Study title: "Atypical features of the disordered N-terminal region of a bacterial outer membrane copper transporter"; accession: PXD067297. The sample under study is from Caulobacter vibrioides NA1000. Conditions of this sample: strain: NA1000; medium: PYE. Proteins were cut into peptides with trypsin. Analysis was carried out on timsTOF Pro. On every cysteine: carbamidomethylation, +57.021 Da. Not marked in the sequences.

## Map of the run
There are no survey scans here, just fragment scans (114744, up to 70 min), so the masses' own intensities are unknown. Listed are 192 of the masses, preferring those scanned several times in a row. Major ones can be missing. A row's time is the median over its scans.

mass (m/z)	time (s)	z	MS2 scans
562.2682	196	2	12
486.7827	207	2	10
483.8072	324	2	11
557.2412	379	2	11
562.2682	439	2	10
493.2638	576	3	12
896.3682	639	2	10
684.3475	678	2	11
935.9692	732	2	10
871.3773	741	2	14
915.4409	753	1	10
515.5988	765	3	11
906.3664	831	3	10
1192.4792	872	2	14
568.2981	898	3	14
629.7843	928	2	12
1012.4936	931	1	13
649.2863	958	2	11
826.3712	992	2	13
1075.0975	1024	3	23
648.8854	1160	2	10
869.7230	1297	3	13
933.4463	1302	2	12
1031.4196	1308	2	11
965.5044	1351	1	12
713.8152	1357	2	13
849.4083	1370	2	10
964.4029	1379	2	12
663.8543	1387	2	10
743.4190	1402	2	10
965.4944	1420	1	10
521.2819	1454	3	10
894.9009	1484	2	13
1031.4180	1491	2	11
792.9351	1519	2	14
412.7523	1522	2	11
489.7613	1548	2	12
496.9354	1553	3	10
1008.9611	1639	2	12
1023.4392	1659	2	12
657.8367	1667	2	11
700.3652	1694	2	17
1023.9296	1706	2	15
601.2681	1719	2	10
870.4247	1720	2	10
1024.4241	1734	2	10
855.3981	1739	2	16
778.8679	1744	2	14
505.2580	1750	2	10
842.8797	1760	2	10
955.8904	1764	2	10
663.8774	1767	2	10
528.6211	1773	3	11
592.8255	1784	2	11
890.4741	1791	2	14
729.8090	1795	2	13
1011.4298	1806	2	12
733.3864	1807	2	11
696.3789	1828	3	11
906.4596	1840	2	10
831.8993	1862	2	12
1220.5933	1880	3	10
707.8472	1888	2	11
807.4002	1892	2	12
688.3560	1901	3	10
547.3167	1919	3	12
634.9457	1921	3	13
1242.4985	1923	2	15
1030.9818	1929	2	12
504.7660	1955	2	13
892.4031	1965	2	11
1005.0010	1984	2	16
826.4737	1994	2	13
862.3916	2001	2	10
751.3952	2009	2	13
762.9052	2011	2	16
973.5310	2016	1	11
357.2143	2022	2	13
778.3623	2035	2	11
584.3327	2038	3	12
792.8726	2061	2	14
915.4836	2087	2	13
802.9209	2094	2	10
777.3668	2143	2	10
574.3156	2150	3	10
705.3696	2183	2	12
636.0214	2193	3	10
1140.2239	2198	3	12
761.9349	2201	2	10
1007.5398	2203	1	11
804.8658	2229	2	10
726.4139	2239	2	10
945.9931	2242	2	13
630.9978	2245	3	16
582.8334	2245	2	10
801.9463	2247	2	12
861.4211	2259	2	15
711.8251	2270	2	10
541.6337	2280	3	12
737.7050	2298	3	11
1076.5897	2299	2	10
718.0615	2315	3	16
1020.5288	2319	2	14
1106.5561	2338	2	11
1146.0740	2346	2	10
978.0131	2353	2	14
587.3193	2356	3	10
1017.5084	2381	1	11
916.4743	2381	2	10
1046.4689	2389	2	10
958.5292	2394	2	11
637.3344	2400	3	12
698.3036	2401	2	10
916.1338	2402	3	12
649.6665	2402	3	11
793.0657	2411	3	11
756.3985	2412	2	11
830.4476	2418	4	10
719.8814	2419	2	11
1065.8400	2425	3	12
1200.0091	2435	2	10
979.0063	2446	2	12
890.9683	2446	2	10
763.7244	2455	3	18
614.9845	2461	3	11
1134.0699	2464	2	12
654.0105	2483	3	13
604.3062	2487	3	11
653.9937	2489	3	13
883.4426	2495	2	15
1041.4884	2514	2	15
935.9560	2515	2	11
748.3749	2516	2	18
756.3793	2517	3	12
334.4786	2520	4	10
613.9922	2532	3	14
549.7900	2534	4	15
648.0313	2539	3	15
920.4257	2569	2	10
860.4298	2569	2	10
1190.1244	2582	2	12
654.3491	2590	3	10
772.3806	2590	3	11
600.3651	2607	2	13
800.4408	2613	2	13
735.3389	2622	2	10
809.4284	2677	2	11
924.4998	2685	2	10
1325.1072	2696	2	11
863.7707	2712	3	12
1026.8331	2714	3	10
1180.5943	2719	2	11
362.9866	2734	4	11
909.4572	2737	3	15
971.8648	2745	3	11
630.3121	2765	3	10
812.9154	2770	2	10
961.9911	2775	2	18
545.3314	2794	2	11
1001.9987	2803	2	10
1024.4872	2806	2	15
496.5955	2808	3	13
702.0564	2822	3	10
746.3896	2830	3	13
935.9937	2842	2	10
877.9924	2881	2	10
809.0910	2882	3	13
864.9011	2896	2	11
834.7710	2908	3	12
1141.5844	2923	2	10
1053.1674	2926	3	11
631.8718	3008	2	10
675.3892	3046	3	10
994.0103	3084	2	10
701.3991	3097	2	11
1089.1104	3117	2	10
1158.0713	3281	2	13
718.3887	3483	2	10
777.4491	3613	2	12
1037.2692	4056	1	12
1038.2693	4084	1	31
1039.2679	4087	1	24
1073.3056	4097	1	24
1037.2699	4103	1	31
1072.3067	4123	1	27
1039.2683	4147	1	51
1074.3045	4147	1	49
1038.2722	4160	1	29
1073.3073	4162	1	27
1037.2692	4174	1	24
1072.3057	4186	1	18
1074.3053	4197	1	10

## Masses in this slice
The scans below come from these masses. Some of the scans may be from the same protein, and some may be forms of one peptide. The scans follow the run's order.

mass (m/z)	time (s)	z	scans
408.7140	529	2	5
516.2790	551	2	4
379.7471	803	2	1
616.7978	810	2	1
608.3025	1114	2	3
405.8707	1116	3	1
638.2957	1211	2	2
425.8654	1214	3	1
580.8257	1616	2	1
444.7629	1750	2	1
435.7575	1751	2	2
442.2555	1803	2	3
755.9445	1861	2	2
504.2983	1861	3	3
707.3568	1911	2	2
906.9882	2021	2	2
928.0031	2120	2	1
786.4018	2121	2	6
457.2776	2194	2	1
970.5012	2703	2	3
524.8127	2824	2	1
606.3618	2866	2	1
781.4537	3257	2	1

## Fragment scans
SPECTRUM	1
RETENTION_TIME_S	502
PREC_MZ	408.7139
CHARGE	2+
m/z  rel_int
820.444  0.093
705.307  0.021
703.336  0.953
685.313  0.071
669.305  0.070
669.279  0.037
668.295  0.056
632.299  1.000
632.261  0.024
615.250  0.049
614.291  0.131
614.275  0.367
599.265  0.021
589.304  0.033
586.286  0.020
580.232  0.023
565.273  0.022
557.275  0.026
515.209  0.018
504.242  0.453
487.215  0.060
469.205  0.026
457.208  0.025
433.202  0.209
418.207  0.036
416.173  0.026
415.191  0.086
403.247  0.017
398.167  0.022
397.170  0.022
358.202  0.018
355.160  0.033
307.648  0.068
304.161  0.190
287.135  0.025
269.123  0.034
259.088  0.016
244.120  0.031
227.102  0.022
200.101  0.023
Putative peptide: LAQAEER, probability 99%
Peak assignments: 200.101: internal AQ, 287.135: y2-17, 304.161: y2, 307.648: y5-18^2, 415.191: y3-18, 416.173: y3-17, 433.202: y3, 487.215: y4-17, 504.242: y4, 614.291: y5-18, 632.299: y5, 703.336: y6

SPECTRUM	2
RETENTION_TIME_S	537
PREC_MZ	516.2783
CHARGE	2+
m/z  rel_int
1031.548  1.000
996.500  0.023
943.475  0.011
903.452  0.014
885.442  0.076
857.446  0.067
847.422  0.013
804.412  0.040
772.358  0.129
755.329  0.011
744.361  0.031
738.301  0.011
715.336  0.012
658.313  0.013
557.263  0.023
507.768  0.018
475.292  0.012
Putative peptide: ARAEETGGLK, probability 99%
Peak assignments: 475.292: y5, 507.768: precursor-17^2, 557.263: b5, 658.313: b6, 715.336: b7, 744.361: a8, 755.329: b8-17, 772.358: b8, 804.412: y8, 857.446: a9, 885.442: b9, 943.475: y9-17, 1031.548: precursor

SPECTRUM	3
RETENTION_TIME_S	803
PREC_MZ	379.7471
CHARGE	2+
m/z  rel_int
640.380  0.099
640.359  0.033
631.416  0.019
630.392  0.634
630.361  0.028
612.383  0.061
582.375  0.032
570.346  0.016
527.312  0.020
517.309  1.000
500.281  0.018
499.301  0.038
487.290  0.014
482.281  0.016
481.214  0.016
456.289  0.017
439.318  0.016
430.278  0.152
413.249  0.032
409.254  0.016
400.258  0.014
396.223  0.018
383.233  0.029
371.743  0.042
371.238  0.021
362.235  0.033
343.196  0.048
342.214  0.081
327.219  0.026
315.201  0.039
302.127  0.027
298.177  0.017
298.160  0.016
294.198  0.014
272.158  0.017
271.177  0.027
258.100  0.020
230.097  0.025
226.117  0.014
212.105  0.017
Putative peptide: KLSAALR, probability 90%
Peak assignments: 271.177: y2-17, 272.158: internal LSA, 342.214: y3-17, 343.196: internal LSAA, 371.238: precursor-17^2, 383.233: b4-17, 400.258: b4, 413.249: y4-17, 430.278: y4, 499.301: y5-18, 500.281: y5-17, 517.309: y5, 612.383: y6-18, 630.392: y6

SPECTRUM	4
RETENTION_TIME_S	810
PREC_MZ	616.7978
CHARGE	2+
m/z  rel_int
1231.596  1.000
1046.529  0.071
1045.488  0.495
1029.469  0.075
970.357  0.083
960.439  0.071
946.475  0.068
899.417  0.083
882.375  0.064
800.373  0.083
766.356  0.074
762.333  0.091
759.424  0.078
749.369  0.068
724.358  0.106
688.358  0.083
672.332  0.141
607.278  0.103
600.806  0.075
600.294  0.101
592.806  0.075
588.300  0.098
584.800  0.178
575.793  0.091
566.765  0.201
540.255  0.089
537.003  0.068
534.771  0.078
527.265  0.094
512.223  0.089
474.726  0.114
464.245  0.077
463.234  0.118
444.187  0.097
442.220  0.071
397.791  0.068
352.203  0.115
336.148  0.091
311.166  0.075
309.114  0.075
Putative peptide: VSVM(ox)GAHAGAMGK selected as M+1, probability 45%
Peak assignments: 463.234: y5, 566.765: y12^2, 1045.488: y11, 1231.596: precursor

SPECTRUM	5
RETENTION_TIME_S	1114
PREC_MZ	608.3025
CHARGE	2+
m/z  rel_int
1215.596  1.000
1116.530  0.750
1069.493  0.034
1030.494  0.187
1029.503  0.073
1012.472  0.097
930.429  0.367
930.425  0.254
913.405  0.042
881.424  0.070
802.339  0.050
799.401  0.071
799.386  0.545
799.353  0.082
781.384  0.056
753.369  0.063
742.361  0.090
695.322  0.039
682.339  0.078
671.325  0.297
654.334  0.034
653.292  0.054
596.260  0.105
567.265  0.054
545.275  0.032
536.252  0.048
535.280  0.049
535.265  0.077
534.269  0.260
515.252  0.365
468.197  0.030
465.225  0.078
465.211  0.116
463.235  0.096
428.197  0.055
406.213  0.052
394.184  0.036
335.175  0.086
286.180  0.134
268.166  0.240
Putative peptide: VSVMGAHAGAMGK, probability 99%
Peak assignments: 268.166: b3-18, 286.180: b3, 335.175: y3, 406.213: y4, 463.235: y5, 515.252: y11^2, 534.269: y6, 545.275: b6, 671.325: y7, 682.339: b7, 742.361: y8, 753.369: b8, 799.386: y9, 881.424: b10, 913.405: y10-17, 930.429: y10, 1012.472: b11, 1029.503: y11, 1069.493: b12, 1116.530: y12, 1215.596: precursor

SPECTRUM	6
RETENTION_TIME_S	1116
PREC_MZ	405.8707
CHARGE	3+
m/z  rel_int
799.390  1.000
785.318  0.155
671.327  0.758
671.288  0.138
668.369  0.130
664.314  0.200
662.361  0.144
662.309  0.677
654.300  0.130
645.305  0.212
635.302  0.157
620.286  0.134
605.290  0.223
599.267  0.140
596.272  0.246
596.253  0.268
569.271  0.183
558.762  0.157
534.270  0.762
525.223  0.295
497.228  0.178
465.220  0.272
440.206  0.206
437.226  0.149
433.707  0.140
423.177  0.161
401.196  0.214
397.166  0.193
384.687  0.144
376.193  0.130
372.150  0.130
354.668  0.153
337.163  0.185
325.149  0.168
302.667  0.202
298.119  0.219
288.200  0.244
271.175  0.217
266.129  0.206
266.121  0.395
Same neutral mass as scan 5, in a different charge state and at about the same time. Shared peaks include that scan's y6, y7 and y9.
Putative peptide: VSVMGAHAGAMGK, probability 90%
Peak assignments: 337.163: internal GAHA, 397.166: internal MGAH, 534.270: y6, 558.762: y12^2, 654.300: y7-17, 664.314: b7-18, 671.327: y7, 799.390: y9

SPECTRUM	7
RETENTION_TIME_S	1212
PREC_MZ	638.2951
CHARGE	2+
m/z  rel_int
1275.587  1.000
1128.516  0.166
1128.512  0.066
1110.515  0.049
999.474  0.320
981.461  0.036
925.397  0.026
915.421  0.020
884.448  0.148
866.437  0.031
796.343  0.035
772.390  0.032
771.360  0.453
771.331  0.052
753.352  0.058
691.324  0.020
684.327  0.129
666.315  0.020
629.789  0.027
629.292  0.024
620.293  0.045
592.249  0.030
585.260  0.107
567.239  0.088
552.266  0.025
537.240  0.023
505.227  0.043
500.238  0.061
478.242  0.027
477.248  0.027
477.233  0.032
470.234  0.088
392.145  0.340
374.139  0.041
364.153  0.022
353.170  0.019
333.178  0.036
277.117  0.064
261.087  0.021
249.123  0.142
Putative peptide: FEDLSVDHEGK, probability 99%
Peak assignments: 249.123: a2, 277.117: b2, 333.178: y3, 364.153: a3, 392.145: b3, 470.234: y4, 477.233: a4, 500.238: y9^2, 505.227: b4, 585.260: y5, 629.292: precursor-18^2, 629.789: precursor-18^2 13C, 666.315: y6-18, 684.327: y6, 691.324: b6, 753.352: y7-18, 771.360: y7, 866.437: y8-18, 884.448: y8, 925.397: b8-18, 981.461: y9-18, 999.474: y9, 1128.516: y10, 1275.587: precursor

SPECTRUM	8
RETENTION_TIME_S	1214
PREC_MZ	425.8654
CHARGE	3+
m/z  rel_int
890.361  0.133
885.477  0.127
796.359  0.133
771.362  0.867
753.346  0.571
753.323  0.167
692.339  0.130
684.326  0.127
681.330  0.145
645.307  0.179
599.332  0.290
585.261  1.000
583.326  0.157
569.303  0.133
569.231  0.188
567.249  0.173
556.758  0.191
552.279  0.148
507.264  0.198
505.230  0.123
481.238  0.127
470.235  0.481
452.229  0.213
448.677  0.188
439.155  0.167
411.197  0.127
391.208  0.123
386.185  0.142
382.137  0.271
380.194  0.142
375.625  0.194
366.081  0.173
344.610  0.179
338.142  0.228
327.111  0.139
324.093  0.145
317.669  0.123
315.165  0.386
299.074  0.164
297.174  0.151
The same neutral mass as scan 7, at another charge and at about the same time. Recurring here: that scan's b4, y4, y5, y6 and y7.
Putative peptide: FEDLSVDHEGK, probability 90%
Peak assignments: 315.165: y3-18, 382.137: internal DHE, 386.185: y7^2, 439.155: internal DHEG, 452.229: y4-18, 470.235: y4, 505.230: b4, 567.249: y5-18, 585.261: y5, 684.326: y6, 753.346: y7-18, 771.362: y7

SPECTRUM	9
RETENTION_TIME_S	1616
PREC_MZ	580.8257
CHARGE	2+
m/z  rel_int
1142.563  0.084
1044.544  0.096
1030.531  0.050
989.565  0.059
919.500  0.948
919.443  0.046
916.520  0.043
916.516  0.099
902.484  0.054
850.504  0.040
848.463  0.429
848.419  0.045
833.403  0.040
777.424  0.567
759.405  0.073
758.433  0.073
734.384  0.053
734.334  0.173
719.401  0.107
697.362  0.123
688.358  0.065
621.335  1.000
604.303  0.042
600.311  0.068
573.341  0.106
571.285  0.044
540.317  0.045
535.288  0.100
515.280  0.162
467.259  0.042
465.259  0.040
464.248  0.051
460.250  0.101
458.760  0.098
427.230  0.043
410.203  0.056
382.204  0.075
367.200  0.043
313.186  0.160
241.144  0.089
Putative peptide: LQAAGVPVSYR, probability 90%
Peak assignments: 313.186: b3, 367.200: b4-17, 460.250: y9^2, 515.280: y10-18^2, 540.317: b6, 604.303: y5-17, 621.335: y5, 719.401: b8-17, 777.424: y7, 848.463: y8, 919.500: y9, 1030.531: y10-17

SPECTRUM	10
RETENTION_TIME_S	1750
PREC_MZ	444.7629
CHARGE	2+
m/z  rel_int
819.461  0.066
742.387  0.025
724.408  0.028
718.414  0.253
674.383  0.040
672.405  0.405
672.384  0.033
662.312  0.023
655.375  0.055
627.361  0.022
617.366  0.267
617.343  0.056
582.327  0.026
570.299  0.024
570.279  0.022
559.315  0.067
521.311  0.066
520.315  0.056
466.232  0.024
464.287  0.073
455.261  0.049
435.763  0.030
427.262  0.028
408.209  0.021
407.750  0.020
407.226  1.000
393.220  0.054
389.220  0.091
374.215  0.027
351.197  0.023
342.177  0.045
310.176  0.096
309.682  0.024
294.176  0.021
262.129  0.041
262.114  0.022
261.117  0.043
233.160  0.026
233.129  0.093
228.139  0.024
Putative peptide: GLTPIPYK, probability 99%
Peak assignments: 310.176: y2, 389.220: y3-18, 407.226: y3, 435.763: precursor-18^2, 464.287: b5-18, 520.315: y4, 617.366: y5, 718.414: y6, 724.408: b7-18

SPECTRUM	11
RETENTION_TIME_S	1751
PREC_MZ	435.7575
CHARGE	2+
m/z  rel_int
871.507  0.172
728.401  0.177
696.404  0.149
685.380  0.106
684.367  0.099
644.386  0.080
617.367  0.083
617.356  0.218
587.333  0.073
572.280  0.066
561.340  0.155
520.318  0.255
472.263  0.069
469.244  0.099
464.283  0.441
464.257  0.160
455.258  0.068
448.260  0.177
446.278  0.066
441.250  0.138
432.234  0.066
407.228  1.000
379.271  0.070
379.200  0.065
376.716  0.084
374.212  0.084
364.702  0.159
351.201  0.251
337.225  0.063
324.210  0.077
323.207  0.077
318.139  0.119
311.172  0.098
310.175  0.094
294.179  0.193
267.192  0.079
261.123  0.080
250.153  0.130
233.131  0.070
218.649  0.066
Compared with scan 10, this peptide measures about 18.01 Da lighter. Shared peaks include scan 10's y2, y3, y4 and y5.
Putative peptide: GLT(-h2o)PIPYK, probability 85%
Peak assignments: 261.123: internal PY, 294.179: internal LT(-h2o)P, 310.175: y2, 323.207: a4, 351.201: b4, 407.228: y3, 446.278: b5-18, 464.283: b5, 520.318: y4, 561.340: b6, 617.367: y5

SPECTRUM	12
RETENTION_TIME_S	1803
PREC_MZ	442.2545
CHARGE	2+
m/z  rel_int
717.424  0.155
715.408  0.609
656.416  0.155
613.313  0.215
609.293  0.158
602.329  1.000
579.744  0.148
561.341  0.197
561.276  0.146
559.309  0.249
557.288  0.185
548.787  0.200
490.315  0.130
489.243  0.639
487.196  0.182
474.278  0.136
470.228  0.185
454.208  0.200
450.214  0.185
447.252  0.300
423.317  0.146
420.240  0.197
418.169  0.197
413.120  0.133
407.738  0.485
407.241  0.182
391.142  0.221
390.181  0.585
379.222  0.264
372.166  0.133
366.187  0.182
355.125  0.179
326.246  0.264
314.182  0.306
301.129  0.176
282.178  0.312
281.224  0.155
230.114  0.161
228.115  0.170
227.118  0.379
Putative peptide: APLIVYAH, probability 99%
Peak assignments: 227.118: y2, 282.178: b3, 372.166: y3-18, 390.181: y3, 489.243: y4, 602.329: y5, 715.408: y6

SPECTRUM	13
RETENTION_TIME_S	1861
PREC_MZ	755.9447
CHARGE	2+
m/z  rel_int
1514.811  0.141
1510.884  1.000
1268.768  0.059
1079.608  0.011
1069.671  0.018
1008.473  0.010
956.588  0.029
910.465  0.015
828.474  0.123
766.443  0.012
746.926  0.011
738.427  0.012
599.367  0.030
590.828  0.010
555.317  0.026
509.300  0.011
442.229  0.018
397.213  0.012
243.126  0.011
Putative peptide: LEAQLKPVAETLAK, probability 99%
Peak assignments: 397.213: internal PVAE, 442.229: b4, 555.317: b5, 590.828: b11^2, 599.367: y11^2, 746.926: precursor-18^2, 828.474: y8, 956.588: y9, 1069.671: y10, 1079.608: b10, 1268.768: y12, 1510.884: precursor

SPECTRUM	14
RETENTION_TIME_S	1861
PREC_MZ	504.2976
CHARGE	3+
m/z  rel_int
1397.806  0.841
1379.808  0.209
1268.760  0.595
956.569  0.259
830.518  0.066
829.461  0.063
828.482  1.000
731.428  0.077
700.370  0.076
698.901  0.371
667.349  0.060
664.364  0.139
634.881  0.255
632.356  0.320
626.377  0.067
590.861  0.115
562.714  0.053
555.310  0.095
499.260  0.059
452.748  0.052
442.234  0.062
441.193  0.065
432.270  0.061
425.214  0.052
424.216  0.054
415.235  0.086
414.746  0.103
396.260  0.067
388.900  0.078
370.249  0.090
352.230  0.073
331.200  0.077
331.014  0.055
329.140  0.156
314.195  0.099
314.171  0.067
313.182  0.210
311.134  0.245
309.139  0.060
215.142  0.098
Same neutral mass as scan 13, at another charge and at about the same time. Shared peaks include scan 13's b4, b5, y8, y9 and y12.
Putative peptide: LEAQLKPVAETLAK, probability 99%
Peak assignments: 215.142: a2, 314.171: b3, 396.260: internal KPVA, 414.746: y8^2, 424.216: b4-18, 442.234: b4, 555.310: b5, 590.861: y11-17^2, 626.377: y12-17^2, 632.356: y6, 634.881: y12^2, 731.428: y7, 828.482: y8, 956.569: y9, 1268.760: y12, 1379.808: y13-18, 1397.806: y13

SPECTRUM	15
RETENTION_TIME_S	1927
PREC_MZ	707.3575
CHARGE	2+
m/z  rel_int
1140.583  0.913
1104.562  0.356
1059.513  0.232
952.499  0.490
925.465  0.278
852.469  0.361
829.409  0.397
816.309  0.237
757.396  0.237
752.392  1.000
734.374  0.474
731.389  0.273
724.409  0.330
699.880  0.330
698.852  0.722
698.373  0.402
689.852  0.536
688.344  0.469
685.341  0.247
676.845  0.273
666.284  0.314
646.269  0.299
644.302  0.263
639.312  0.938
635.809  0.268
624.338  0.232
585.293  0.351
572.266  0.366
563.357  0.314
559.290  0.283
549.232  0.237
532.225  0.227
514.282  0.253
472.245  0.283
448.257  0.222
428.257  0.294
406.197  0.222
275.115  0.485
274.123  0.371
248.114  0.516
Putative peptide: ICSTTVISVDYR, probability 90%
Peak assignments: 274.123: b2, 639.312: y5, 644.302: b6-18, 698.852: precursor-17^2, 734.374: y6-18, 752.392: y6, 757.396: b7-18, 952.499: y8, 1140.583: y10

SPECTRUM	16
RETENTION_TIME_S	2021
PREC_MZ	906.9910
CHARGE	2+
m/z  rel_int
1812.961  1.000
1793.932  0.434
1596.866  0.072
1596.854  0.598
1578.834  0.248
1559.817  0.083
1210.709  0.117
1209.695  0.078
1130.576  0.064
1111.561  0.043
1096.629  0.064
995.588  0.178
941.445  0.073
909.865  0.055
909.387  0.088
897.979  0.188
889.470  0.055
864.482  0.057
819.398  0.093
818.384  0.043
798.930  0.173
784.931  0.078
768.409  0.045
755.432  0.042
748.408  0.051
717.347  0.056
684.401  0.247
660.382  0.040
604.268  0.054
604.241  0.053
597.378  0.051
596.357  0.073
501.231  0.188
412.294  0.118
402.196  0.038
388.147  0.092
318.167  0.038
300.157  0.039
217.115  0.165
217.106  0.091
Putative peptide: LKAVGQSPTLTLGNDTPT, probability 90%
Peak assignments: 217.115: y2, 300.157: y3-18, 318.167: y3, 388.147: internal GNDT, 412.294: b4, 596.357: b12-18^2, 597.378: b6, 604.268: y6, 684.401: b7, 717.347: y7, 748.408: b15^2, 798.930: b16^2, 818.384: y8, 864.482: b9-18, 897.979: precursor-18^2, 995.588: b10, 1096.629: b11, 1111.561: y11-18, 1578.834: b16-18, 1596.854: b16, 1812.961: precursor

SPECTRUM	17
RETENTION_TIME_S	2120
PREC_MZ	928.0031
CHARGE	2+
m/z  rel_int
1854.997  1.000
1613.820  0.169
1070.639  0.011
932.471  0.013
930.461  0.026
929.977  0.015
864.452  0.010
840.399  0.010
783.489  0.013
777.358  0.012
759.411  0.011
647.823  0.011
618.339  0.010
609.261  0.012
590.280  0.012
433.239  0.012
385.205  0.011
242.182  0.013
Putative peptide: KLPPMTSLSPAEAVAGSAK, probability 60%
Peak assignments: 242.182: b2, 433.239: y5, 1613.820: y17, 1854.997: precursor

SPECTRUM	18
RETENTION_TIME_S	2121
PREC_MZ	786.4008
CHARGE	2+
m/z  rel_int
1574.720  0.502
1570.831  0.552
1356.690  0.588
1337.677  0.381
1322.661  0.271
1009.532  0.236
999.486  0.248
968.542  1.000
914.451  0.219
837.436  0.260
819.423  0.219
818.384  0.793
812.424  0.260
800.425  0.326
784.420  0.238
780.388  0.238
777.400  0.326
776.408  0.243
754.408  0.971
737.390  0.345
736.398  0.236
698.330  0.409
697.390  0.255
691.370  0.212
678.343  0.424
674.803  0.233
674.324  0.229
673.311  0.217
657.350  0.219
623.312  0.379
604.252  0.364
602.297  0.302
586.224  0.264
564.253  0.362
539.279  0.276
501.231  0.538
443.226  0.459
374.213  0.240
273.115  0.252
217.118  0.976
Relative to scan 16, this peptide measures about 241.18 Da lighter. Recurring here: that scan's y2 and y8. Shifted by that mass: that scan's b7 to 443.226 (b5 here), b10 to 754.408 (b8 here).
Putative peptide: AVGQSPTLTLGNDTPT, probability 90%
Peak assignments: 217.118: y2, 443.226: b5, 604.252: y6, 623.312: b7-18, 736.398: b8-18, 737.390: b8-17, 754.408: b8, 777.400: precursor-18^2, 818.384: y8, 837.436: b9-18, 914.451: y9-17, 968.542: b10, 1337.677: b14-18

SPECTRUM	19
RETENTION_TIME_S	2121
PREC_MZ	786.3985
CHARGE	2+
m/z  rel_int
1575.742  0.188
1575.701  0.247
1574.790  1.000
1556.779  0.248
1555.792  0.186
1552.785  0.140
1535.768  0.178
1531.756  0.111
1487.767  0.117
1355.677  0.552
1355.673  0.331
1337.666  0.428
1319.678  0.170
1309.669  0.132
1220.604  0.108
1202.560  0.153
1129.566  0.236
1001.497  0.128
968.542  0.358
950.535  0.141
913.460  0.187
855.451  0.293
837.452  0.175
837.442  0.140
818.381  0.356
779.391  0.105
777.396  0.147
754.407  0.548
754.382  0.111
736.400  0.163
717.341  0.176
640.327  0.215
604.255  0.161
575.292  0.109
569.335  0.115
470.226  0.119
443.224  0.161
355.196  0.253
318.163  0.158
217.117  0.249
Same precursor as scan 18 and at about the same time. Shared peaks include scan 18's b5, b8, b10, y2, y6 and y8.
Putative peptide: AVGQSPTLTLGNDTPT, probability 90%
Peak assignments: 217.117: y2, 318.163: y3, 443.224: b5, 604.255: y6, 717.341: y7, 736.400: b8-18, 754.407: b8, 777.396: precursor-18^2, 818.381: y8, 837.442: b9-18, 855.451: b9, 913.460: y9-18, 950.535: b10-18, 968.542: b10, 1129.566: y11, 1337.666: b14-18, 1355.677: b14

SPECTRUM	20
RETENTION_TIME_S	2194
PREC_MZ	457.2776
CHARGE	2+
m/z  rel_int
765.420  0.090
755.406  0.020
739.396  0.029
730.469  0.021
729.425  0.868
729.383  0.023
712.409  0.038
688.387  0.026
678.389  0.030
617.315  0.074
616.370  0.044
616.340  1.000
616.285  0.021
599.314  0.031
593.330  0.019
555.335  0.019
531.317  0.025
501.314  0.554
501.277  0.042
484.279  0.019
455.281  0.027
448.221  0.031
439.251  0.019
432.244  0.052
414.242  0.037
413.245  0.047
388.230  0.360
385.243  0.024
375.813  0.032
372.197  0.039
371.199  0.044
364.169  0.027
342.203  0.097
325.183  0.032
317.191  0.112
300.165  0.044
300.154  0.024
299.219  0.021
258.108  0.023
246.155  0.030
Putative peptide: ALLDLAAAR, probability 99%
Peak assignments: 246.155: y2, 300.154: internal DLA, 300.165: y3-17, 317.191: y3, 342.203: internal LLD, 388.230: y4, 501.314: y5, 599.314: y6-17, 616.340: y6, 729.425: y7

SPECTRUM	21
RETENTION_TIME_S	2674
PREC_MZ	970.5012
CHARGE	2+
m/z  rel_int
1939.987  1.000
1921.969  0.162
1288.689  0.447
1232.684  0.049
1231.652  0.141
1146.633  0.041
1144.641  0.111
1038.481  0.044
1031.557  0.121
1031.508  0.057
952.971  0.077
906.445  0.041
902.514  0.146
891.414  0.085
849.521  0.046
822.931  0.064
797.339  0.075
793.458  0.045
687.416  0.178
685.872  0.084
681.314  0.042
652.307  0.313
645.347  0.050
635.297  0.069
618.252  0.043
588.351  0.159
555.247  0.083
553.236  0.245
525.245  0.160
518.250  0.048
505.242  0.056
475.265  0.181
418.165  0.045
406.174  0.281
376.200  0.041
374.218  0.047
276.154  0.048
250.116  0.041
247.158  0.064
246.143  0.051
Putative peptide: YNQFVGSLESQVLTQAR, probability 99%
Peak assignments: 250.116: a2, 374.218: y3, 406.174: b3, 475.265: y4, 525.245: a4, 553.236: b4, 588.351: y5, 652.307: b5, 685.872: y13-17^2, 687.416: y6, 822.931: y15-18^2, 902.514: y8, 1031.557: y9, 1038.481: b9, 1144.641: y10, 1231.652: y11, 1288.689: y12, 1939.987: precursor

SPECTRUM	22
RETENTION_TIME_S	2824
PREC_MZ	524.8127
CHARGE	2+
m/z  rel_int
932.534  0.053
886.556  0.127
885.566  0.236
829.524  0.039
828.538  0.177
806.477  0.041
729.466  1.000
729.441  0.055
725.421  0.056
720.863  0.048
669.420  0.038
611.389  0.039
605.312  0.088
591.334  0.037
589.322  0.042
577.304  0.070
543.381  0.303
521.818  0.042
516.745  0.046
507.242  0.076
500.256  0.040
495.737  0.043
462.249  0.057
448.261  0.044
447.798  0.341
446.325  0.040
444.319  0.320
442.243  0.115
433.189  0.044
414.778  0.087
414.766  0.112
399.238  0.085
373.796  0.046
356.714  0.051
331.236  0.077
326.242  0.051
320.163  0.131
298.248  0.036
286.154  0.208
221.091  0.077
Putative peptide: YGVWVILAK, probability 99%
Peak assignments: 221.091: b2, 286.154: internal VW, 320.163: b3, 331.236: y3, 399.238: internal WVI, 414.766: y7^2, 442.243: internal GVWV, 444.319: y4, 543.381: y5, 605.312: b5, 729.466: y6, 828.538: y7, 885.566: y8

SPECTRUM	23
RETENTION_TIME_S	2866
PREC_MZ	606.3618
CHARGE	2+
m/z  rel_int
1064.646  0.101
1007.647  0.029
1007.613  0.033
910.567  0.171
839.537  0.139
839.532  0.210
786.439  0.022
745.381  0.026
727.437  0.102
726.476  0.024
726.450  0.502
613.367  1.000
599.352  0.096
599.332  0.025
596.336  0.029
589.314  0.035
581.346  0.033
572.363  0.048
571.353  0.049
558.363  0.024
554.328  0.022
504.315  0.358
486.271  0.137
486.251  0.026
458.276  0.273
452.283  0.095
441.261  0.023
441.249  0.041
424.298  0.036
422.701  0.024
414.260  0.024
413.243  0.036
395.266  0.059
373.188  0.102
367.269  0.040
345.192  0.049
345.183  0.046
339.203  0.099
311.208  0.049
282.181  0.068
Putative peptide: FGPALLPVIER, probability 99%
Peak assignments: 282.181: internal PAL, 339.203: internal GPAL, 345.192: a4, 373.188: b4, 395.266: internal PALL, 458.276: a5, 486.271: b5, 504.315: y9^2, 581.346: b6-18, 596.336: y5-17, 599.352: b6, 613.367: y5, 726.450: y6, 839.537: y7, 910.567: y8, 1007.613: y9, 1064.646: y10

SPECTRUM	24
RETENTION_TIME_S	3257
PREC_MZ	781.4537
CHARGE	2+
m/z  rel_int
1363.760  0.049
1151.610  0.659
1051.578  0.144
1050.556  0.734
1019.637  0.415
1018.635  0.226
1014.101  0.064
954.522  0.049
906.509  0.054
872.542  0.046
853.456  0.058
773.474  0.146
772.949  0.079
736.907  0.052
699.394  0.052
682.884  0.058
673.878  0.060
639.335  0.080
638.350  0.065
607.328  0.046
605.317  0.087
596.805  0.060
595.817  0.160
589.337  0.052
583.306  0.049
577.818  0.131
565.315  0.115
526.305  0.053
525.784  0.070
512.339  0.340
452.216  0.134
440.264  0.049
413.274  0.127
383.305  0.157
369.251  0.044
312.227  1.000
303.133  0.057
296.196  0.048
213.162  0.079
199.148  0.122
Putative peptide: VVLVTPTTLFALCK, probability 90%
Peak assignments: 312.227: b3, 413.274: internal VLVT, 512.339: b5, 525.784: y9^2, 1050.556: y9, 1151.610: y10, 1363.760: y12

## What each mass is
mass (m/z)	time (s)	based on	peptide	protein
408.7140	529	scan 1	LAQAEER	DNA recombination protein RmuC homolog (A0A0H3C465)
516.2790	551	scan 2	ARAEETGGLK	DNA recombination protein RmuC homolog (A0A0H3C465)
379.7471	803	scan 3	KLSAALR	DNA recombination protein RmuC homolog (A0A0H3C465)
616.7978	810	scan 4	VSVM(ox)GAHAGAMGK selected as M+1 (only a guess)	DNA recombination protein RmuC homolog (A0A0H3C465), if the peptide is right
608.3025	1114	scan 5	VSVMGAHAGAMGK	DNA recombination protein RmuC homolog (A0A0H3C465)
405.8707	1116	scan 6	VSVMGAHAGAMGK	DNA recombination protein RmuC homolog (A0A0H3C465)
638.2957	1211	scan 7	FEDLSVDHEGK	DNA recombination protein RmuC homolog (A0A0H3C465)
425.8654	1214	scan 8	FEDLSVDHEGK	DNA recombination protein RmuC homolog (A0A0H3C465)
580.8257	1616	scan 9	LQAAGVPVSYR	Acetyl esterase (A0A0H3C6L6)
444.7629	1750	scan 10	GLTPIPYK	Conserved hypothetical membrane protein (A0A0H3CAA0)
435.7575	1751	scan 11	GLT(-h2o)PIPYK	Conserved hypothetical membrane protein (A0A0H3CAA0)
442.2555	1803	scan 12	APLIVYAH	Acetyl esterase (A0A0H3C6L6)
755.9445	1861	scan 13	LEAQLKPVAETLAK	DNA recombination protein RmuC homolog (A0A0H3C465)
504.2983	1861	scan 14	LEAQLKPVAETLAK	DNA recombination protein RmuC homolog (A0A0H3C465)
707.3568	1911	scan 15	ICSTTVISVDYR	Acetyl esterase (A0A0H3C6L6)
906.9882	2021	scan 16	LKAVGQSPTLTLGNDTPT	DNA recombination protein RmuC homolog (A0A0H3C465)
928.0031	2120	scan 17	KLPPMTSLSPAEAVAGSAK (uncertain)	Acetyl esterase (A0A0H3C6L6), if the peptide is right
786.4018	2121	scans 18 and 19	AVGQSPTLTLGNDTPT	DNA recombination protein RmuC homolog (A0A0H3C465)
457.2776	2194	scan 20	ALLDLAAAR	Xanthine and CO dehydrogenases maturation factor, XdhC/CoxF family (A0A0H3CE19)
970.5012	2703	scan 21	YNQFVGSLESQVLTQAR	DNA recombination protein RmuC homolog (A0A0H3C465)
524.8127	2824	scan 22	YGVWVILAK	Conserved hypothetical membrane protein (A0A0H3CAA0)
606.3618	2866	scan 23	FGPALLPVIER	Conserved hypothetical membrane protein (A0A0H3CAA0)
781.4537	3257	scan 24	VVLVTPTTLFALCK	DNA recombination protein RmuC homolog (A0A0H3C465)

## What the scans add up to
- Scans 1, 2, 3, 5, 6, 7, 8, 13, 14, 16, 18, 19, 21 and 24: 10 peptides of DNA recombination protein RmuC homolog (CCNA_00272, A0A0H3C465). These scans cover residues 46-52, 101-114, 125-134, 153-159, 303-316, 345-357, 366-382, 384-394 and 412-429 of its 429 residues. Scan 4 may belong here too.
- Scans 9, 12 and 15: 3 peptides of Acetyl esterase (CCNA_00810, A0A0H3C6L6). These scans cover residues 142-149, 171-182 and 331-341 of its 380 residues. Scan 17 may belong here too.
- Scans 10, 11, 22 and 23: 3 peptides of Conserved hypothetical membrane protein (CCNA_02278, A0A0H3CAA0). These scans cover residues 104-120 and 158-168 of its 202 residues.